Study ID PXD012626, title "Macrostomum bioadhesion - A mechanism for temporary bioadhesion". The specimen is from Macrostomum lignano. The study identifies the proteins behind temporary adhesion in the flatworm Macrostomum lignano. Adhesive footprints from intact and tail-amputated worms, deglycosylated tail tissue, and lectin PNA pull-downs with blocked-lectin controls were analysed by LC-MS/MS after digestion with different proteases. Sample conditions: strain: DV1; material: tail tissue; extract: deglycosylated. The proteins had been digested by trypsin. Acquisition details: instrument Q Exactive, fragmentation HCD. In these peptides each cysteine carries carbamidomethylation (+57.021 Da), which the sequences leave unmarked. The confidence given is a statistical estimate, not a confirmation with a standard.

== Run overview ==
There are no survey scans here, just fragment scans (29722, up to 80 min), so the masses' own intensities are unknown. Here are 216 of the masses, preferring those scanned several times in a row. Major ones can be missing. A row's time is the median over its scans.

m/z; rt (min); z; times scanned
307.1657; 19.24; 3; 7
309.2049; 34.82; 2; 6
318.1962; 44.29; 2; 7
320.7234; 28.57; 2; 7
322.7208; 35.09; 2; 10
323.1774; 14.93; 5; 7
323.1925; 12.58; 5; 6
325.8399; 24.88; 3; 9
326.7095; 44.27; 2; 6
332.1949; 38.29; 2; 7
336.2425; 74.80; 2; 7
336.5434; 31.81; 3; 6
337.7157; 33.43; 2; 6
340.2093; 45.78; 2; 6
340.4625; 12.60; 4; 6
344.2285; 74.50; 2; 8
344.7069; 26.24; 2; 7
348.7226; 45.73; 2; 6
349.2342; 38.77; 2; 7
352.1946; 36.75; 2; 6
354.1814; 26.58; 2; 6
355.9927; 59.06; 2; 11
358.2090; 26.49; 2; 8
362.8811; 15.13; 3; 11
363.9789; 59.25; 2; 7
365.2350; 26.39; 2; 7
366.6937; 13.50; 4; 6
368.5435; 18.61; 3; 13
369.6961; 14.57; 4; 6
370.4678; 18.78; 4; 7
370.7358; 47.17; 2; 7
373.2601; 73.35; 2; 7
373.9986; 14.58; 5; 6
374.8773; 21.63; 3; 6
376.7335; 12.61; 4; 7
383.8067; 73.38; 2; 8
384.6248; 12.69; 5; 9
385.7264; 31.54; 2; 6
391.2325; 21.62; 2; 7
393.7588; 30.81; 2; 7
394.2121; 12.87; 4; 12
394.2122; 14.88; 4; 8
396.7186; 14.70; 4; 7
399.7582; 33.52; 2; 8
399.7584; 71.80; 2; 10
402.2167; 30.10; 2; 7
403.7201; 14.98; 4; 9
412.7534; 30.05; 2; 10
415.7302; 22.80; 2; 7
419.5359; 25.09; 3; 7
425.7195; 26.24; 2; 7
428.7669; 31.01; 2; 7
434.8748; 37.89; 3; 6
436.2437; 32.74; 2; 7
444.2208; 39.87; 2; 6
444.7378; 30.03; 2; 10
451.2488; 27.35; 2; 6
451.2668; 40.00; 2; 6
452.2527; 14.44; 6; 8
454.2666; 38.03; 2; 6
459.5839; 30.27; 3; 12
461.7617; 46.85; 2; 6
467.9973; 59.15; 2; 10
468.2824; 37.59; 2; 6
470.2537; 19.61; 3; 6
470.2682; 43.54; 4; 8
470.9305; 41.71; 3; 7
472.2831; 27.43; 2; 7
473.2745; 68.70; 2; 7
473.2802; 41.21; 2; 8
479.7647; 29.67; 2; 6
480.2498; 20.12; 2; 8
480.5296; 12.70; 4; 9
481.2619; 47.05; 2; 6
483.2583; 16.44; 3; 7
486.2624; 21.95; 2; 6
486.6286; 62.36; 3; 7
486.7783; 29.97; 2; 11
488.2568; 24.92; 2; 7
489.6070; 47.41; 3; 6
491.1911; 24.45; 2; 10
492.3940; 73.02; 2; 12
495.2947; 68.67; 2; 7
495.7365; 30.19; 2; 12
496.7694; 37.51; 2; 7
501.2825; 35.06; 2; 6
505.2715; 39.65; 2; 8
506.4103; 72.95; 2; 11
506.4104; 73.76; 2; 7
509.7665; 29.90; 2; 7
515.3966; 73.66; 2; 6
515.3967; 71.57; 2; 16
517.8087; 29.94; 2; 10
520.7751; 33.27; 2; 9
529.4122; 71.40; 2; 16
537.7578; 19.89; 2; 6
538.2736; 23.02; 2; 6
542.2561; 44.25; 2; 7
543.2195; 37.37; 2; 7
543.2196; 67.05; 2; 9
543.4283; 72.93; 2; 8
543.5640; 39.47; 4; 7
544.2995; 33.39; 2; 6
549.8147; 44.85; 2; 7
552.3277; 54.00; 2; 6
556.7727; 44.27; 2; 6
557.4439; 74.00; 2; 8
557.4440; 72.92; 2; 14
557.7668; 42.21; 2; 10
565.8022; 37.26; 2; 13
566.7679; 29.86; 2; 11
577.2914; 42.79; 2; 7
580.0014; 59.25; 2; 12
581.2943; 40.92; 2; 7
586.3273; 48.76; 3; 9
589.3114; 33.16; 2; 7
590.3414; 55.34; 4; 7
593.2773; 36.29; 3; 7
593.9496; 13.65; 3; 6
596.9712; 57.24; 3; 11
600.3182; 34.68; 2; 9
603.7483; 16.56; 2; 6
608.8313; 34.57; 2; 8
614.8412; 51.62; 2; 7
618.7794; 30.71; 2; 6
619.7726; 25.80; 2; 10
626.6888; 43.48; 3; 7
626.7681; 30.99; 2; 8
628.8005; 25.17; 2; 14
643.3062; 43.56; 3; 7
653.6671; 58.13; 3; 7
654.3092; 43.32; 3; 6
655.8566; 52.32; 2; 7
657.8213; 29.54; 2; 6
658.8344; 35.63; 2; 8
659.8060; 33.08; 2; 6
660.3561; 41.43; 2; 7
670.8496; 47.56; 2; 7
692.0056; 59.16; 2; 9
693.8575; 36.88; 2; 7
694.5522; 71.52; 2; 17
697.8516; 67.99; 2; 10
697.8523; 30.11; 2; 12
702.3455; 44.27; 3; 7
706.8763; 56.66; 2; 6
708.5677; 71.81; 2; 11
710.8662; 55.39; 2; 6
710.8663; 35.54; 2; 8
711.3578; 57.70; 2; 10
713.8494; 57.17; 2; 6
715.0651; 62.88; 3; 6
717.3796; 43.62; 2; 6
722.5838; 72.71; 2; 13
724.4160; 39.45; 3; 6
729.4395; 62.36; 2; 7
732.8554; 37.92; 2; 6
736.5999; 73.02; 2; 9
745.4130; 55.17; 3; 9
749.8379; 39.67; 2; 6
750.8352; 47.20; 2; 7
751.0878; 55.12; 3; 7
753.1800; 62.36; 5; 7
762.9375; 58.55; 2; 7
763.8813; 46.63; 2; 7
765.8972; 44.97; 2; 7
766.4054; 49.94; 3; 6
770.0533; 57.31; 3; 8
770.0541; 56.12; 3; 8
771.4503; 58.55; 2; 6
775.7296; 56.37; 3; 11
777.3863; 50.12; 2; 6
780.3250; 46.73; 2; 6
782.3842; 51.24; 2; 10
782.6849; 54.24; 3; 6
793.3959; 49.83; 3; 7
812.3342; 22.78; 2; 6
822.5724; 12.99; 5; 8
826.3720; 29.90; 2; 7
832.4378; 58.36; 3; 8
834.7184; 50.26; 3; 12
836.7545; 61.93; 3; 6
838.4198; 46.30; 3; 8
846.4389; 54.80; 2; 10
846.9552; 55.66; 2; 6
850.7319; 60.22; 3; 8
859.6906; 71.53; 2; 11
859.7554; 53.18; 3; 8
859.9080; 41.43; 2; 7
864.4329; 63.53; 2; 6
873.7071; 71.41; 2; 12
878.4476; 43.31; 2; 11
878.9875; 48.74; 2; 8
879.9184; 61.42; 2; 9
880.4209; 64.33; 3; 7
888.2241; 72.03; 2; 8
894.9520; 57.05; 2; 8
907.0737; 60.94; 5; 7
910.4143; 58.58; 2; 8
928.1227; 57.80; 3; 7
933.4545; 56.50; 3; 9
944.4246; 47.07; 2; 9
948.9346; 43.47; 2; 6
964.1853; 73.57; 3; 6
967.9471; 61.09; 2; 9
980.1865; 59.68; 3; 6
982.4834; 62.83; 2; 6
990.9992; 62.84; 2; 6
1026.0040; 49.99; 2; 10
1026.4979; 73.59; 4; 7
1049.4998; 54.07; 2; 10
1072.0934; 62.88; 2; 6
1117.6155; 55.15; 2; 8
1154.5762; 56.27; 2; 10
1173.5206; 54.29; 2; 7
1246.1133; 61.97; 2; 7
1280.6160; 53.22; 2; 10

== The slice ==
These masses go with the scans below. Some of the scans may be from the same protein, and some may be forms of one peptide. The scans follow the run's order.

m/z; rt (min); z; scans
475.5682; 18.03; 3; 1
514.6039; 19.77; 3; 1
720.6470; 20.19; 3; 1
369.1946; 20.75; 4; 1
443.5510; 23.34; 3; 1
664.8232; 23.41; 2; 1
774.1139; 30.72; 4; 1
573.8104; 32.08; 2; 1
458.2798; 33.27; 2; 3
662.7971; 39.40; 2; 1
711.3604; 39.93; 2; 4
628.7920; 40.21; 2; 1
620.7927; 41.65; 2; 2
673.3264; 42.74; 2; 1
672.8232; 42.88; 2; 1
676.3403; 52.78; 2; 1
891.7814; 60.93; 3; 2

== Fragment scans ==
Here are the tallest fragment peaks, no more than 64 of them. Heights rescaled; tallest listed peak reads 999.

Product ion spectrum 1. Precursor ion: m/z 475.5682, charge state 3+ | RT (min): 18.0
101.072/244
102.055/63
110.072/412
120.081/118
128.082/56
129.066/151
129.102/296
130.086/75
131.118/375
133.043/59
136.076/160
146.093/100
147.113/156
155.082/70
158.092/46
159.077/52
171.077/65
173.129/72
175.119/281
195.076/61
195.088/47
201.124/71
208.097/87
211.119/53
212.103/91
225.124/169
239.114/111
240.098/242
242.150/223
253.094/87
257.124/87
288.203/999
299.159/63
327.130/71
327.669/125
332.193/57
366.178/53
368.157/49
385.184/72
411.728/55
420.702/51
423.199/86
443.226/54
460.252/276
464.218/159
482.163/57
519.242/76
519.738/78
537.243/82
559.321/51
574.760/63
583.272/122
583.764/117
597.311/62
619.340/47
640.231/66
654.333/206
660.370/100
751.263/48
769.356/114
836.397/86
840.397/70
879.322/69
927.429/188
Hits:
* LQQQSADGHGDLR 99%
Source protein: Spectrin beta chain (BOX15_Mlig002032g6, A0A267G281)
Fragment assignments: 101.07 is imm Q | 110.07 is imm H | 158.09 is y1-NH3 | 159.08 is internal SA | 175.12 is y1 | 195.09 is internal GH | 225.12 is b2-NH3 | 242.15 is b2 | 257.12 is internal QQ | 288.20 is y2 | 299.16 is y5²⁺ | 327.67 is y6²⁺ | 385.18 is y7²⁺ | 420.70 is y8²⁺ | 423.20 is internal HGDL | 443.23 is y4-NH3 | 460.25 is y4 | 464.22 is y9²⁺ | 519.24 is y10-H2O²⁺ | 519.74 is y10-NH3²⁺ | 583.27 is y11-H2O²⁺ | 583.76 is y11-NH3²⁺ | 597.31 is y5 | 654.33 is y6 | 769.36 is y7 | 840.40 is y8 | 927.43 is y9

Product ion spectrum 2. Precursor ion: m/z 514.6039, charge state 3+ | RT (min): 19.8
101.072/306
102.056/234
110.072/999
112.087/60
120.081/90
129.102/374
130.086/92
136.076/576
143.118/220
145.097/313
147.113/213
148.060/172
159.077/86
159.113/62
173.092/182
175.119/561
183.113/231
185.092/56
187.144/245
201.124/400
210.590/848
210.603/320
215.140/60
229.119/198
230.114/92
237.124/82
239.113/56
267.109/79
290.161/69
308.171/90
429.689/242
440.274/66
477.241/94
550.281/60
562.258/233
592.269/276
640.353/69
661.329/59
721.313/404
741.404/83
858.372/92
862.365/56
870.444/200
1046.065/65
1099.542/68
Hits:
* VETLTQETAEHKR 99%
Source protein: SAP domain-containing protein (BOX15_Mlig015350g2, A0A267ET08)
Fragment assignments: 101.07 is imm Q | 102.06 is imm E | 110.07 is imm H | 112.09 is imm R-NH3 | 175.12 is y1 | 201.12 is a2 | 229.12 is b2 | 440.27 is y3 | 550.28 is y9²⁺ | 640.35 is y5 | 741.40 is y6 | 870.44 is y7 | 1099.54 is y9

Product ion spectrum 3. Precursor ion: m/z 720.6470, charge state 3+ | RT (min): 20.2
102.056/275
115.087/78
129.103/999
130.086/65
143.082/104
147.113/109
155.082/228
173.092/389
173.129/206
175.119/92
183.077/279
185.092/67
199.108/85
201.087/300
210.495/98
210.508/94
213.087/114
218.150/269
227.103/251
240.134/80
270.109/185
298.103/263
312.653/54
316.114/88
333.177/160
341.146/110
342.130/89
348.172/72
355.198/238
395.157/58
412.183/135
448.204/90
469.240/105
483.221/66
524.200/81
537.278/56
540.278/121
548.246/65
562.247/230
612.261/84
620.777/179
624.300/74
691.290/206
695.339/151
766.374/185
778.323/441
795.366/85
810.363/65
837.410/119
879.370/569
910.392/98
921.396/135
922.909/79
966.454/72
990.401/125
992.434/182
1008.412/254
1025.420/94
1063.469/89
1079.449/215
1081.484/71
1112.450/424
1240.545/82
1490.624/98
Hits:
* EADPEKPGDAAAETSENDDAK 99%
Source protein: SAP domain-containing protein (BOX15_Mlig015350g2, A0A267ET08)
Fragment assignments: 102.06 is a1 | 115.09 is internal AA-CO | 129.10 is y1-H2O | 130.09 is y1-NH3 | 143.08 is internal AA | 147.11 is y1 | 155.08 is internal PG | 173.09 is a2 | 183.08 is b2-H2O | 185.09 is internal DP-CO | 199.11 is internal PE-CO | 201.09 is b2 | 213.09 is internal DP | 218.15 is y2 | 227.10 is internal PE | 270.11 is internal PGD | 298.10 is b3-H2O | 316.11 is b3 | 333.18 is y3 | 341.15 is internal PGDA | 342.13 is internal DPE | 355.20 is internal PEK | 395.16 is b4-H2O | 412.18 is internal PGDAA | 448.20 is y4 | 483.22 is internal PGDAAA | 524.20 is b5-H2O | 562.25 is y5 | 624.30 is internal PEKPGD | 691.29 is y6 | 778.32 is y7 | 879.37 is y8 | 921.40 is b9-H2O | 922.91 is y18²⁺ | 990.40 is y9-H2O | 992.43 is b10-H2O | 1008.41 is y9 | 1063.47 is b11-H2O | 1079.45 is y10 | 1081.48 is b11 | 1490.62 is y15

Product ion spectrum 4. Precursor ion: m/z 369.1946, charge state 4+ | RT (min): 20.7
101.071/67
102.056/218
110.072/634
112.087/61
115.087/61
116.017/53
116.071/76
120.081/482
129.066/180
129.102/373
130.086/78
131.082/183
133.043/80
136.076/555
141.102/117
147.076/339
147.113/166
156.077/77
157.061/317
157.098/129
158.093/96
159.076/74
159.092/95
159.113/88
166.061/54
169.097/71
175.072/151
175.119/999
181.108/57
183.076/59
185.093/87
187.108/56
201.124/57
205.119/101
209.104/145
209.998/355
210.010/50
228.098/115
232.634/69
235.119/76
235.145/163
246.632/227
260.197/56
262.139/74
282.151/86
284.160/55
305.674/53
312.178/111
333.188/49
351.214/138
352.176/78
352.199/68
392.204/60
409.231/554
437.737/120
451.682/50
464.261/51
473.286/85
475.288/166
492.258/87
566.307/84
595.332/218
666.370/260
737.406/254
Hits:
* SSAPSVAHAASVPHR 99%
Source protein: SAP domain-containing protein (BOX15_Mlig015350g2, A0A267ET08)
Fragment assignments: 110.07 is imm H | 112.09 is imm R-NH3 | 131.08 is internal SA-CO | 141.10 is internal AP-CO | 147.08 is a2 | 157.06 is b2-H2O | 157.10 is internal PS-CO | 158.09 is y1-NH3 | 159.08 is internal SA | 159.11 is internal SV-CO | 169.10 is internal AP | 175.07 is b2 | 175.12 is y1 | 181.11 is internal AH-CO | 185.09 is internal PS | 187.11 is internal SV | 205.12 is y3²⁺ | 209.10 is internal AH | 228.10 is b3-H2O | 235.12 is internal PH | 284.16 is internal PSV | 312.18 is y2 | 392.20 is y3-NH3 | 409.23 is y3 | 437.74 is y8²⁺ | 492.26 is internal PSVAH | 566.31 is y11²⁺ | 595.33 is y5 | 666.37 is y6 | 737.41 is y7

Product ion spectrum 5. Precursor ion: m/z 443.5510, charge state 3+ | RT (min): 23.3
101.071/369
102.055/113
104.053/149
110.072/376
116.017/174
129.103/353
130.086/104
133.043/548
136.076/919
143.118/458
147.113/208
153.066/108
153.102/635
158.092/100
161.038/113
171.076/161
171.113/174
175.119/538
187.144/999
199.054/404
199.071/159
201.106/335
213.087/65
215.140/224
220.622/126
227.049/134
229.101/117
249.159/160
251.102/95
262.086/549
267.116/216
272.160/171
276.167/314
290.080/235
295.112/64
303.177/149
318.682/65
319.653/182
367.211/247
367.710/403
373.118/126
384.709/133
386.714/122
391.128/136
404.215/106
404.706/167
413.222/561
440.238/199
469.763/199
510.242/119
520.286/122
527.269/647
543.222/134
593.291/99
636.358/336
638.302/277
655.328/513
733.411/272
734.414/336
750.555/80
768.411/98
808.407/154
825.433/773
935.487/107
Hits:
* CETLGLQNHTR 99%
Source protein: Uncharacterized protein (BOX15_Mlig026982g1, A0A267FSM9)
Fragment assignments: 101.07 is imm Q | 102.06 is imm E | 110.07 is imm H | 133.04 is a1 | 143.12 is internal LG-CO | 158.09 is y1-NH3 | 171.11 is internal LG | 175.12 is y1 | 187.14 is internal TL-CO | 215.14 is internal TL | 262.09 is a2 | 272.16 is internal TLG | 276.17 is y2 | 290.08 is b2 | 319.65 is y5-NH3²⁺ | 373.12 is b3-H2O | 384.71 is y6²⁺ | 391.13 is b3 | 404.22 is y7-H2O²⁺ | 404.71 is y7-NH3²⁺ | 413.22 is y3 | 469.76 is y8²⁺ | 510.24 is y4-NH3 | 520.29 is y9²⁺ | 527.27 is y4 | 543.22 is b5-H2O | 638.30 is y5-NH3 | 655.33 is y5 | 768.41 is y6 | 808.41 is y7-NH3 | 825.43 is y7

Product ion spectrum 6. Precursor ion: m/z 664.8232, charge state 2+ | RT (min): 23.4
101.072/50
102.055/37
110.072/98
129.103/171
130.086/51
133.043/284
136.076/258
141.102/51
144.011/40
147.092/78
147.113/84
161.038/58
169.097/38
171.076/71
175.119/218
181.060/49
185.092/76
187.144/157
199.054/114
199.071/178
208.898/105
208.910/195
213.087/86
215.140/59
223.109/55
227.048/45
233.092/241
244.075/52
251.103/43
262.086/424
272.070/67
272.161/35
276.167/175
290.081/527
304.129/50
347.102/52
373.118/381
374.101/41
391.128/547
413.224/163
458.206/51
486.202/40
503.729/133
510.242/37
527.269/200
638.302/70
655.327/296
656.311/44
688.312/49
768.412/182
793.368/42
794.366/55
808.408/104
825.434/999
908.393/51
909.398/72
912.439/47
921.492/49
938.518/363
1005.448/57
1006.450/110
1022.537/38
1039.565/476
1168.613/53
Same neutral mass as scan 5, in a different charge state and at about the same time. The peaks in common include that scan's b3, y1, y2, y3, y4, y5, y6 and y7.
Hits:
* CETLGLQNHTR 99%
Source protein: Uncharacterized protein (BOX15_Mlig026982g1, A0A267FSM9)
Fragment assignments: 101.07 is imm Q | 102.06 is imm E | 110.07 is imm H | 133.04 is a1 | 175.12 is y1 | 187.14 is internal TL-CO | 215.14 is internal TL | 262.09 is a2 | 272.07 is b2-H2O | 272.16 is internal TLG | 276.17 is y2 | 290.08 is b2 | 373.12 is b3-H2O | 391.13 is b3 | 413.22 is y3 | 486.20 is b4-H2O | 510.24 is y4-NH3 | 527.27 is y4 | 638.30 is y5-NH3 | 655.33 is y5 | 656.31 is prec-NH3²⁺ | 768.41 is y6 | 808.41 is y7-NH3 | 825.43 is y7 | 921.49 is y8-NH3 | 938.52 is y8 | 1022.54 is y9-NH3 | 1039.57 is y9 | 1168.61 is y10

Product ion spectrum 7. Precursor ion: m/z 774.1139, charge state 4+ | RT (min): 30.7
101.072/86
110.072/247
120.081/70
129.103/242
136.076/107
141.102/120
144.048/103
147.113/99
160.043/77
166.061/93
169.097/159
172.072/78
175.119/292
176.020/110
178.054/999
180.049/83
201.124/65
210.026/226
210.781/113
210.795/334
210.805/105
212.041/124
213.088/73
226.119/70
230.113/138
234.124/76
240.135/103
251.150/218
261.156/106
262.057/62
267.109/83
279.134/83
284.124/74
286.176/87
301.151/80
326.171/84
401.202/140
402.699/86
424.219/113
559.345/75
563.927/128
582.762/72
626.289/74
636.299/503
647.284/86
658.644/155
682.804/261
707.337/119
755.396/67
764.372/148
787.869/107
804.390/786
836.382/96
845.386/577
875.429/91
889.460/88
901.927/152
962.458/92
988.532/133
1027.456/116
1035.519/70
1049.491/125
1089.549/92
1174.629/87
Hits:
* ERPQDTYHHEAPLDLNGASSAPAPDYNK 99%
Source protein: Spectrin beta chain (BOX15_Mlig013263g1, A0A267FG89)
Fragment assignments: 101.07 is imm Q | 110.07 is imm H | 129.10 is y1-H2O | 136.08 is imm Y | 141.10 is internal AP-CO | 147.11 is y1 | 169.10 is internal AP | 172.07 is internal NG | 213.09 is internal PD | 226.12 is internal PQ | 240.14 is internal APA | 261.16 is y2 | 267.11 is internal HE | 284.12 is internal APD | 326.17 is internal PLD | 402.70 is y7²⁺ | 424.22 is y3 | 563.93 is b14³⁺ | 582.76 is b9²⁺ | 626.29 is b5 | 636.30 is y5 | 647.28 is b10²⁺ | 658.64 is b17³⁺ | 682.80 is b11²⁺ | 707.34 is y6 | 787.87 is b13²⁺ | 804.39 is y7 | 836.38 is b14-H2O²⁺ | 845.39 is b14²⁺ | 875.43 is y8 | 901.93 is b15²⁺ | 962.46 is y9 | 1027.46 is b8 | 1049.49 is y10

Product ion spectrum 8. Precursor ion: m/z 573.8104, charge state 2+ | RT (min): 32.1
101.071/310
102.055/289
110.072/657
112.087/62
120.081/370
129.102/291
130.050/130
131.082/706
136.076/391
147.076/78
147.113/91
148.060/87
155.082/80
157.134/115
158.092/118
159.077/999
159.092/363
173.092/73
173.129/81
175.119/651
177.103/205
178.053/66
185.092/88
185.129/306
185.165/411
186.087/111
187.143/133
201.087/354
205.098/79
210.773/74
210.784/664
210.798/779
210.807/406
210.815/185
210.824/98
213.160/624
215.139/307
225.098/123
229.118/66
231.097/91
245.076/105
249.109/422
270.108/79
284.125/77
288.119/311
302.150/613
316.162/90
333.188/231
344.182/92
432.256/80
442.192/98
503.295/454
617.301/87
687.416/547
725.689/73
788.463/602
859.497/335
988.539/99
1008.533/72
Hits:
* SAEATLAAVSAR 99%
Source protein: SAP domain-containing protein (BOX15_Mlig015350g2, A0A267ET08)
Fragment assignments: 102.06 is imm E | 112.09 is imm R-NH3 | 131.08 is a2 | 158.09 is y1-NH3 | 159.08 is b2 | 175.12 is y1 | 270.11 is b3-H2O | 288.12 is b3 | 316.16 is y3-NH3 | 333.19 is y3 | 432.26 is y4 | 442.19 is b5-H2O | 503.30 is y5 | 687.42 is y7 | 788.46 is y8 | 859.50 is y9 | 988.54 is y10

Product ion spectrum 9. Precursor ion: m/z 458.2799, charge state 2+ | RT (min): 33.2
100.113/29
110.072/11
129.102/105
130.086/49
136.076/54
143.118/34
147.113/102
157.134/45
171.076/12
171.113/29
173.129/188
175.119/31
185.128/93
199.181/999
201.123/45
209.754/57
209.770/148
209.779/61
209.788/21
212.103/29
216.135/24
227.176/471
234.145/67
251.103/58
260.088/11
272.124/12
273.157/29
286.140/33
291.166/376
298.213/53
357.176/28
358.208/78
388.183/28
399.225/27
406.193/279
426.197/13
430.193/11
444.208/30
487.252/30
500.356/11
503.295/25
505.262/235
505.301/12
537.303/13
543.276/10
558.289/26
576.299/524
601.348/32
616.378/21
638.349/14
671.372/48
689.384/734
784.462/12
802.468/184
Hits:
* ILIAVDGSK 99%
Source protein: Uncharacterized protein (BOX15_Mlig026982g1, A0A267FSM9)
Fragment assignments: 129.10 is y1-H2O | 130.09 is y1-NH3 | 143.12 is internal AV-CO | 147.11 is y1 | 157.13 is internal IA-CO | 171.11 is internal AV | 185.13 is internal IA | 199.18 is a2 | 216.14 is y2-H2O | 227.18 is b2 | 234.15 is y2 | 260.09 is internal DGS | 272.12 is internal VDG | 273.16 is y3-H2O | 286.14 is internal AVD | 291.17 is y3 | 298.21 is internal LIA | 388.18 is y4-H2O | 399.23 is internal IAVD | 406.19 is y4 | 487.25 is y5-H2O | 505.26 is y5 | 558.29 is y6-H2O | 576.30 is y6 | 671.37 is y7-H2O | 689.38 is y7 | 784.46 is y8-H2O | 802.47 is y8

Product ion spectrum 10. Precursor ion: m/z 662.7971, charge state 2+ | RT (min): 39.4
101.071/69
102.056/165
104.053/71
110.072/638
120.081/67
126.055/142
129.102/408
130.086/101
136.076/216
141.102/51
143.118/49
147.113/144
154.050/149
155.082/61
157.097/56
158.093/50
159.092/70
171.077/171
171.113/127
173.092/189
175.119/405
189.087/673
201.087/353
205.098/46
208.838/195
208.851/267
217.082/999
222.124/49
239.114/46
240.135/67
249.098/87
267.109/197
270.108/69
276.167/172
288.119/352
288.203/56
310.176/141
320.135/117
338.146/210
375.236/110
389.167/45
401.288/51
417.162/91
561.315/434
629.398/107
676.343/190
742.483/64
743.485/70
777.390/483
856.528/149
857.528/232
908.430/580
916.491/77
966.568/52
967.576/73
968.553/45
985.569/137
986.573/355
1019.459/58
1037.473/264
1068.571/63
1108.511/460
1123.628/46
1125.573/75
Hits:
* SEAEMTDWVTR 99%
Source protein: Spectrin beta chain (BOX15_Mlig013263g1, A0A267FG89)
Fragment assignments: 102.06 is imm E | 104.05 is imm M | 158.09 is y1-NH3 | 159.09 is imm W | 173.09 is internal EA-CO | 175.12 is y1 | 189.09 is a2 | 201.09 is internal EA | 217.08 is b2 | 270.11 is b3-H2O | 276.17 is y2 | 288.12 is b3 | 375.24 is y3 | 389.17 is a4 | 417.16 is b4 | 561.32 is y4 | 676.34 is y5 | 777.39 is y6 | 908.43 is y7 | 1019.46 is y8-H2O | 1037.47 is y8 | 1108.51 is y9

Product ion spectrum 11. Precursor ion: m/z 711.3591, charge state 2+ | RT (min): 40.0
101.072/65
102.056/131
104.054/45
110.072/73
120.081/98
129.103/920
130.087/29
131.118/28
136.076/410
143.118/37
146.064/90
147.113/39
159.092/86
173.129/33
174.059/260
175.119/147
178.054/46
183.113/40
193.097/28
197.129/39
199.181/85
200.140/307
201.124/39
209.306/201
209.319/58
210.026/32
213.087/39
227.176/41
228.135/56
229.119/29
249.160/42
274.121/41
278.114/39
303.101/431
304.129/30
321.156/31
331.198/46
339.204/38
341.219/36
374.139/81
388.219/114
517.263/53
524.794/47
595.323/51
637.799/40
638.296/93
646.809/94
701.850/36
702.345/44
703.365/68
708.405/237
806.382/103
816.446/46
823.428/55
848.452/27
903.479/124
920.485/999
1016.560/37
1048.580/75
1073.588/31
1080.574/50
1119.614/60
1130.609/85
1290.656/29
Hits:
* (ac)-MEAKPDLASVYR 99%
Source protein: EF-hand domain-containing protein (A0A1I8IAG6)
Fragment assignments: 102.06 is imm E | 104.05 is imm M | 136.08 is imm Y | 146.06 is a1 | 174.06 is b1 | 175.12 is y1 | 200.14 is internal AK | 201.12 is internal DL-CO | 213.09 is internal PD | 229.12 is internal DL | 303.10 is b2 | 321.16 is y2-NH3 | 374.14 is b3 | 524.79 is y9²⁺ | 595.32 is y5 | 708.41 is y6 | 823.43 is y7 | 920.49 is y8 | 1048.58 is y9 | 1119.61 is y10

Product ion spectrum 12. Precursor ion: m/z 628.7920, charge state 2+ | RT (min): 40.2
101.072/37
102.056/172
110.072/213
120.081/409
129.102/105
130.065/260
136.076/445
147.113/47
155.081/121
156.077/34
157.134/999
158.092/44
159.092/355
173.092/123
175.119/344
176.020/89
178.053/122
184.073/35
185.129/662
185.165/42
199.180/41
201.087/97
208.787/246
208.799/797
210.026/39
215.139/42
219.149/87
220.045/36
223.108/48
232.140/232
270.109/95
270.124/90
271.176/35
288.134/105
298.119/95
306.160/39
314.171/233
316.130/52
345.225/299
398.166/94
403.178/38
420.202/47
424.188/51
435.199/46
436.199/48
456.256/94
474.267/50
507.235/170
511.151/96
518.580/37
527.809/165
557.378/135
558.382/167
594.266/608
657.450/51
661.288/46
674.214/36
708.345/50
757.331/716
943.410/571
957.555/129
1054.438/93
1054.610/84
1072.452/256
Hits:
* ALEWYASNM(ox)R 95%
Source protein: Uncharacterized protein (BOX15_Mlig026982g1, A0A267FSM9)
Fragment assignments: 102.06 is imm E | 136.08 is imm Y | 157.13 is a2 | 158.09 is y1-NH3 | 159.09 is imm W | 175.12 is y1 | 185.13 is b2 | 288.13 is internal EW-CO | 298.12 is internal EW-H2O | 314.17 is b3 | 316.13 is internal EW | 436.20 is y3 | 594.27 is y5 | 757.33 is y6 | 943.41 is y7 | 1054.44 is y8-H2O | 1072.45 is y8

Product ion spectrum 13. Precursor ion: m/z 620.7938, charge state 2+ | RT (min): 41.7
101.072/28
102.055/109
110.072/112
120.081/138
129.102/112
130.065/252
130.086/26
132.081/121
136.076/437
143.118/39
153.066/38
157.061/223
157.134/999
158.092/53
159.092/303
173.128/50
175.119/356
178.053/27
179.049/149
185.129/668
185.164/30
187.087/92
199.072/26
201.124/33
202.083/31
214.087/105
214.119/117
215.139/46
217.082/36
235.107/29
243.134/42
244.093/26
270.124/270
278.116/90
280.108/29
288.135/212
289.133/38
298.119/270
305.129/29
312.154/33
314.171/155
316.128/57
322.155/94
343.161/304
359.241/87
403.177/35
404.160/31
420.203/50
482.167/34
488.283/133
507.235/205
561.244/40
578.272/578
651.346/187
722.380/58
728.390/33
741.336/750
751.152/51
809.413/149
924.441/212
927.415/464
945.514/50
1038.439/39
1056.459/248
Compared with scan 12, the neutral mass is about 16.00 Da lighter. Recurring here: that scan's b2, b3 and y1. Moved by the same mass: scan 12's y3 to 420.20, y5 to 578.27, y6 to 741.34, y7 to 927.42, y8 to 1056.46.
Hits:
* ALEWYASNMR 99%
Source protein: Uncharacterized protein (BOX15_Mlig026982g1, A0A267FSM9)
Fragment assignments: 102.06 is imm E | 136.08 is imm Y | 157.13 is a2 | 158.09 is y1-NH3 | 159.09 is imm W | 175.12 is y1 | 185.13 is b2 | 202.08 is internal SN | 215.14 is internal LE-CO | 235.11 is internal YA | 243.13 is internal LE | 288.14 is internal EW-CO | 289.13 is y2-NH3 | 298.12 is internal EW-H2O | 314.17 is b3 | 316.13 is internal EW | 403.18 is y3-NH3 | 404.16 is internal ASNM | 420.20 is y3 | 507.24 is y4 | 561.24 is y5-NH3 | 578.27 is y5 | 741.34 is y6 | 927.42 is y7 | 1038.44 is y8-H2O | 1056.46 is y8

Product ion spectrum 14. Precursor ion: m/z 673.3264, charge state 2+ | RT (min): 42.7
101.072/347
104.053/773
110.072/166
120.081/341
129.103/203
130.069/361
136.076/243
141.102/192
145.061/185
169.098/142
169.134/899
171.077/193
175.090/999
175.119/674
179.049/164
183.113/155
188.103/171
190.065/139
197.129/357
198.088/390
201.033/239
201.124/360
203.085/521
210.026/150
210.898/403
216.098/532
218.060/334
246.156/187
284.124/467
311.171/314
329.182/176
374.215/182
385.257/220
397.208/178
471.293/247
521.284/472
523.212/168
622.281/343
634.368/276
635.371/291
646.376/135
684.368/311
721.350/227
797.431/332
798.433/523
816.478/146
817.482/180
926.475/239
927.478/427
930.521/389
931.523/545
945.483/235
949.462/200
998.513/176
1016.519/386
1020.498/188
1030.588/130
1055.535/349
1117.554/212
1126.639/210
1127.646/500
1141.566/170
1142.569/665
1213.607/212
Hits:
* MASGAEYLFQAR via the M+2 peak 99%
Source protein: Spectrin beta chain (BOX15_Mlig013263g1, A0A267FG89)
Fragment assignments: 101.07 is imm Q | 104.05 is imm M | 120.08 is imm F | 136.08 is imm Y | 175.09 is a2 | 175.12 is y1 | 198.09 is internal ASG-H2O | 203.09 is b2 | 216.10 is internal ASG | 246.16 is y2 | 374.22 is y3 | 521.28 is y4 | 634.37 is y5 | 635.37 is y5 isotope | 797.43 is y6 | 798.43 is y6 isotope | 926.48 is y7 | 927.48 is y7 isotope | 1141.57 is y10 | 1142.57 is y10 isotope

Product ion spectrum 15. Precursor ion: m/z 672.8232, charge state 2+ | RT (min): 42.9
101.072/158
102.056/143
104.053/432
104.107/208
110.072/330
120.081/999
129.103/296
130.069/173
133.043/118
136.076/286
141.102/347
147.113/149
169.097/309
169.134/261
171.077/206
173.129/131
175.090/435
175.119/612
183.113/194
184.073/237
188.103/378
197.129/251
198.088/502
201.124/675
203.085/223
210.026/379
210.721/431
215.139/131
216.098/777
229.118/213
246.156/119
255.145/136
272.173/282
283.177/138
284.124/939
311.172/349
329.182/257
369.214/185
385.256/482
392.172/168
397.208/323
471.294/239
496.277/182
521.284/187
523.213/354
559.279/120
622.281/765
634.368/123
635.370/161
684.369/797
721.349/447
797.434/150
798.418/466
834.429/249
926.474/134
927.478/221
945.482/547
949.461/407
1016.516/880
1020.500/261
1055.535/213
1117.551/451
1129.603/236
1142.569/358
Hits:
* MASGAEYLFQAR via the M+1 peak 85%
Source protein: Spectrin beta chain (BOX15_Mlig013263g1, A0A267FG89)
Fragment assignments: 101.07 is imm Q | 102.06 is imm E | 104.05 is imm M | 120.08 is imm F | 136.08 is imm Y | 175.09 is a2 | 175.12 is y1 | 203.09 is b2 | 246.16 is y2 | 521.28 is y4 | 634.37 is y5 | 635.37 is y5 isotope | 797.43 is y6 | 926.47 is y7 | 927.48 is y7 isotope

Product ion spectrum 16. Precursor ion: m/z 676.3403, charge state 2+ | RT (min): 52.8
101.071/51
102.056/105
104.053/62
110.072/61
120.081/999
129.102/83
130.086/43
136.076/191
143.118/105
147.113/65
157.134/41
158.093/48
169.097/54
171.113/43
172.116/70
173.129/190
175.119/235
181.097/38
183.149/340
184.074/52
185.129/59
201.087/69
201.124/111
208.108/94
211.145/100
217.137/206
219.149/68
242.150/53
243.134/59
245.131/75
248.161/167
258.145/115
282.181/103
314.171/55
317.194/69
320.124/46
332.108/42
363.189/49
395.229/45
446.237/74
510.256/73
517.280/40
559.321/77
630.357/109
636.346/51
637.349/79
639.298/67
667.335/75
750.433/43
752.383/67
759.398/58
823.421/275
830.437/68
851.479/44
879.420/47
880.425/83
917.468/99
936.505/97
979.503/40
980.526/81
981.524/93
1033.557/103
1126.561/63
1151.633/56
Hits:
* QPFVDLFEAER via the M+1 peak 45%
Source protein: SAP domain-containing protein (BOX15_Mlig015350g2, A0A267ET08), if the peptide is right
Fragment assignments: 101.07 is a1 | 102.06 is imm E | 120.08 is imm F | 158.09 is y1-NH3 | 175.12 is y1 | 208.11 is b2-H2O | 667.34 is prec-NH3²⁺ | 879.42 is y7 | 880.43 is y7 isotope

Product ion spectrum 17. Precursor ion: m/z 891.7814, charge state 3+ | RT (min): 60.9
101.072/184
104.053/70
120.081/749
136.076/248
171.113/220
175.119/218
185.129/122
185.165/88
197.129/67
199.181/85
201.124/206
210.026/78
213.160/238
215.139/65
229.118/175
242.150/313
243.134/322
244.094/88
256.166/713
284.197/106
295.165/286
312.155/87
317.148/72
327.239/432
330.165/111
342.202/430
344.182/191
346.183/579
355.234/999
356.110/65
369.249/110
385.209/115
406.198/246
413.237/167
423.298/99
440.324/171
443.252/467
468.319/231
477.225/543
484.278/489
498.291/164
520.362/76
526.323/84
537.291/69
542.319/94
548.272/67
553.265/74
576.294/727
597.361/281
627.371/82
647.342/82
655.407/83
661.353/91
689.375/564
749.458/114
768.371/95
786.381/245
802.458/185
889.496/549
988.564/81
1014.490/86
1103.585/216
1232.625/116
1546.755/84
Hits:
* MTSGAGPAIVEIANEEDVSLIVMGNR 99%
Source protein: Uncharacterized protein (BOX15_Mlig026982g1, A0A267FSM9)
Fragment assignments: 104.05 is imm M | 175.12 is y1 | 284.20 is internal AIV | 317.15 is internal TSGA | 342.20 is internal IVE | 346.18 is y3 | 413.24 is internal AIVE | 477.23 is y4 | 576.29 is y5 | 689.38 is y6 | 768.37 is b9-H2O | 786.38 is b9 | 802.46 is y7 | 889.50 is y8 | 988.56 is y9 | 1014.49 is b11 | 1103.59 is y10 | 1232.63 is y11 | 1546.76 is y14

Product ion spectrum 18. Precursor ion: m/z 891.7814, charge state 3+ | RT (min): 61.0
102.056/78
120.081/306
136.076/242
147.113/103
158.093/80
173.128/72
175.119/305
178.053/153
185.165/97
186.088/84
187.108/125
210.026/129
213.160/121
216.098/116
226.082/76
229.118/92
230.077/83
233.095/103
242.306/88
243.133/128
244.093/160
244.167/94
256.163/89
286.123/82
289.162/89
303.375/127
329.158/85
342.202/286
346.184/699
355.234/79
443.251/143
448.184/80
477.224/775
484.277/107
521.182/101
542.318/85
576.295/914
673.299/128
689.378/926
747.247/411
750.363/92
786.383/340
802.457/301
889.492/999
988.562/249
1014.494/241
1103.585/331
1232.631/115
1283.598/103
Same precursor as scan 17 and at about the same time. The peaks in common include scan 17's y4, y5, y6, y7, y8, y9, y10 and y11.
Hits:
* MTSGAGPAIVEIANEEDVSLIVMGNR 99%
Source protein: Uncharacterized protein (BOX15_Mlig026982g1, A0A267FSM9)
Fragment assignments: 102.06 is imm E | 158.09 is y1-NH3 | 175.12 is y1 | 185.17 is internal IV-CO | 186.09 is internal AN | 187.11 is internal VS | 213.16 is internal IV | 216.10 is internal SGA | 226.08 is internal NE-H2O | 229.12 is internal VE | 233.10 is b2 | 243.13 is internal EI | 244.09 is internal NE | 289.16 is y2 | 329.16 is y3-NH3 | 342.20 is internal IVE | 346.18 is y3 | 448.18 is b5 | 477.22 is y4 | 576.30 is y5 | 673.30 is b8 | 689.38 is y6 | 786.38 is b9 | 802.46 is y7 | 889.49 is y8 | 988.56 is y9 | 1014.49 is b11 | 1103.59 is y10 | 1232.63 is y11

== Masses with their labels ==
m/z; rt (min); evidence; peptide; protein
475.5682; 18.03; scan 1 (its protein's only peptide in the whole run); LQQQSADGHGDLR; Spectrin beta chain (A0A267G281) (rests on one peptide)
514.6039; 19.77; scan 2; VETLTQETAEHKR; SAP domain-containing protein (A0A267ET08)
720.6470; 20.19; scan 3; EADPEKPGDAAAETSENDDAK; SAP domain-containing protein (A0A267ET08)
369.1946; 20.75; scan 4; SSAPSVAHAASVPHR; SAP domain-containing protein (A0A267ET08)
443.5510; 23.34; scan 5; CETLGLQNHTR; Uncharacterized protein (A0A267FSM9)
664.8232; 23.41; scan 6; CETLGLQNHTR; Uncharacterized protein (A0A267FSM9)
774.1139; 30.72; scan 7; ERPQDTYHHEAPLDLNGASSAPAPDYNK; Spectrin beta chain (A0A267FG89)
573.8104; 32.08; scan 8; SAEATLAAVSAR; SAP domain-containing protein (A0A267ET08)
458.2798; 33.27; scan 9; ILIAVDGSK; Uncharacterized protein (A0A267FSM9)
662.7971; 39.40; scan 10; SEAEMTDWVTR; Spectrin beta chain (A0A267FG89)
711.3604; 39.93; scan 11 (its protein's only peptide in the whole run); (ac)-MEAKPDLASVYR; EF-hand domain-containing protein (A0A1I8IAG6) (rests on one peptide)
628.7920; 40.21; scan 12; ALEWYASNM(ox)R; Uncharacterized protein (A0A267FSM9)
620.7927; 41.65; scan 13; ALEWYASNMR; Uncharacterized protein (A0A267FSM9)
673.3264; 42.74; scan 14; MASGAEYLFQAR via the M+2 peak; Spectrin beta chain (A0A267FG89)
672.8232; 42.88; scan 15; MASGAEYLFQAR via the M+1 peak; Spectrin beta chain (A0A267FG89)
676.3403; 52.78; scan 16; QPFVDLFEAER via the M+1 peak (only a guess); SAP domain-containing protein (A0A267ET08), if the peptide is right
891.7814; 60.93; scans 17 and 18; MTSGAGPAIVEIANEEDVSLIVMGNR; Uncharacterized protein (A0A267FSM9)

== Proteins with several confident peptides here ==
- Scans 2, 3, 4 and 8: 4 peptides of SAP domain-containing protein (BOX15_Mlig015350g2, A0A267ET08). These scans cover residues 94-108, 476-496, 763-774 and 810-822 of its 921 residues. Scan 16 may belong here too.
- Scans 5, 6, 9, 12, 13, 17 and 18: 4 peptides of Uncharacterized protein (BOX15_Mlig026982g1, A0A267FSM9). These scans cover residues 5-13, 18-27, 81-91 and 96-121 of its 158 residues.
- Scans 7, 10, 14 and 15: 3 peptides of Spectrin beta chain (BOX15_Mlig013263g1, A0A267FG89). These scans cover residues 2220-2247 and 2256-2278 of its 2334 residues.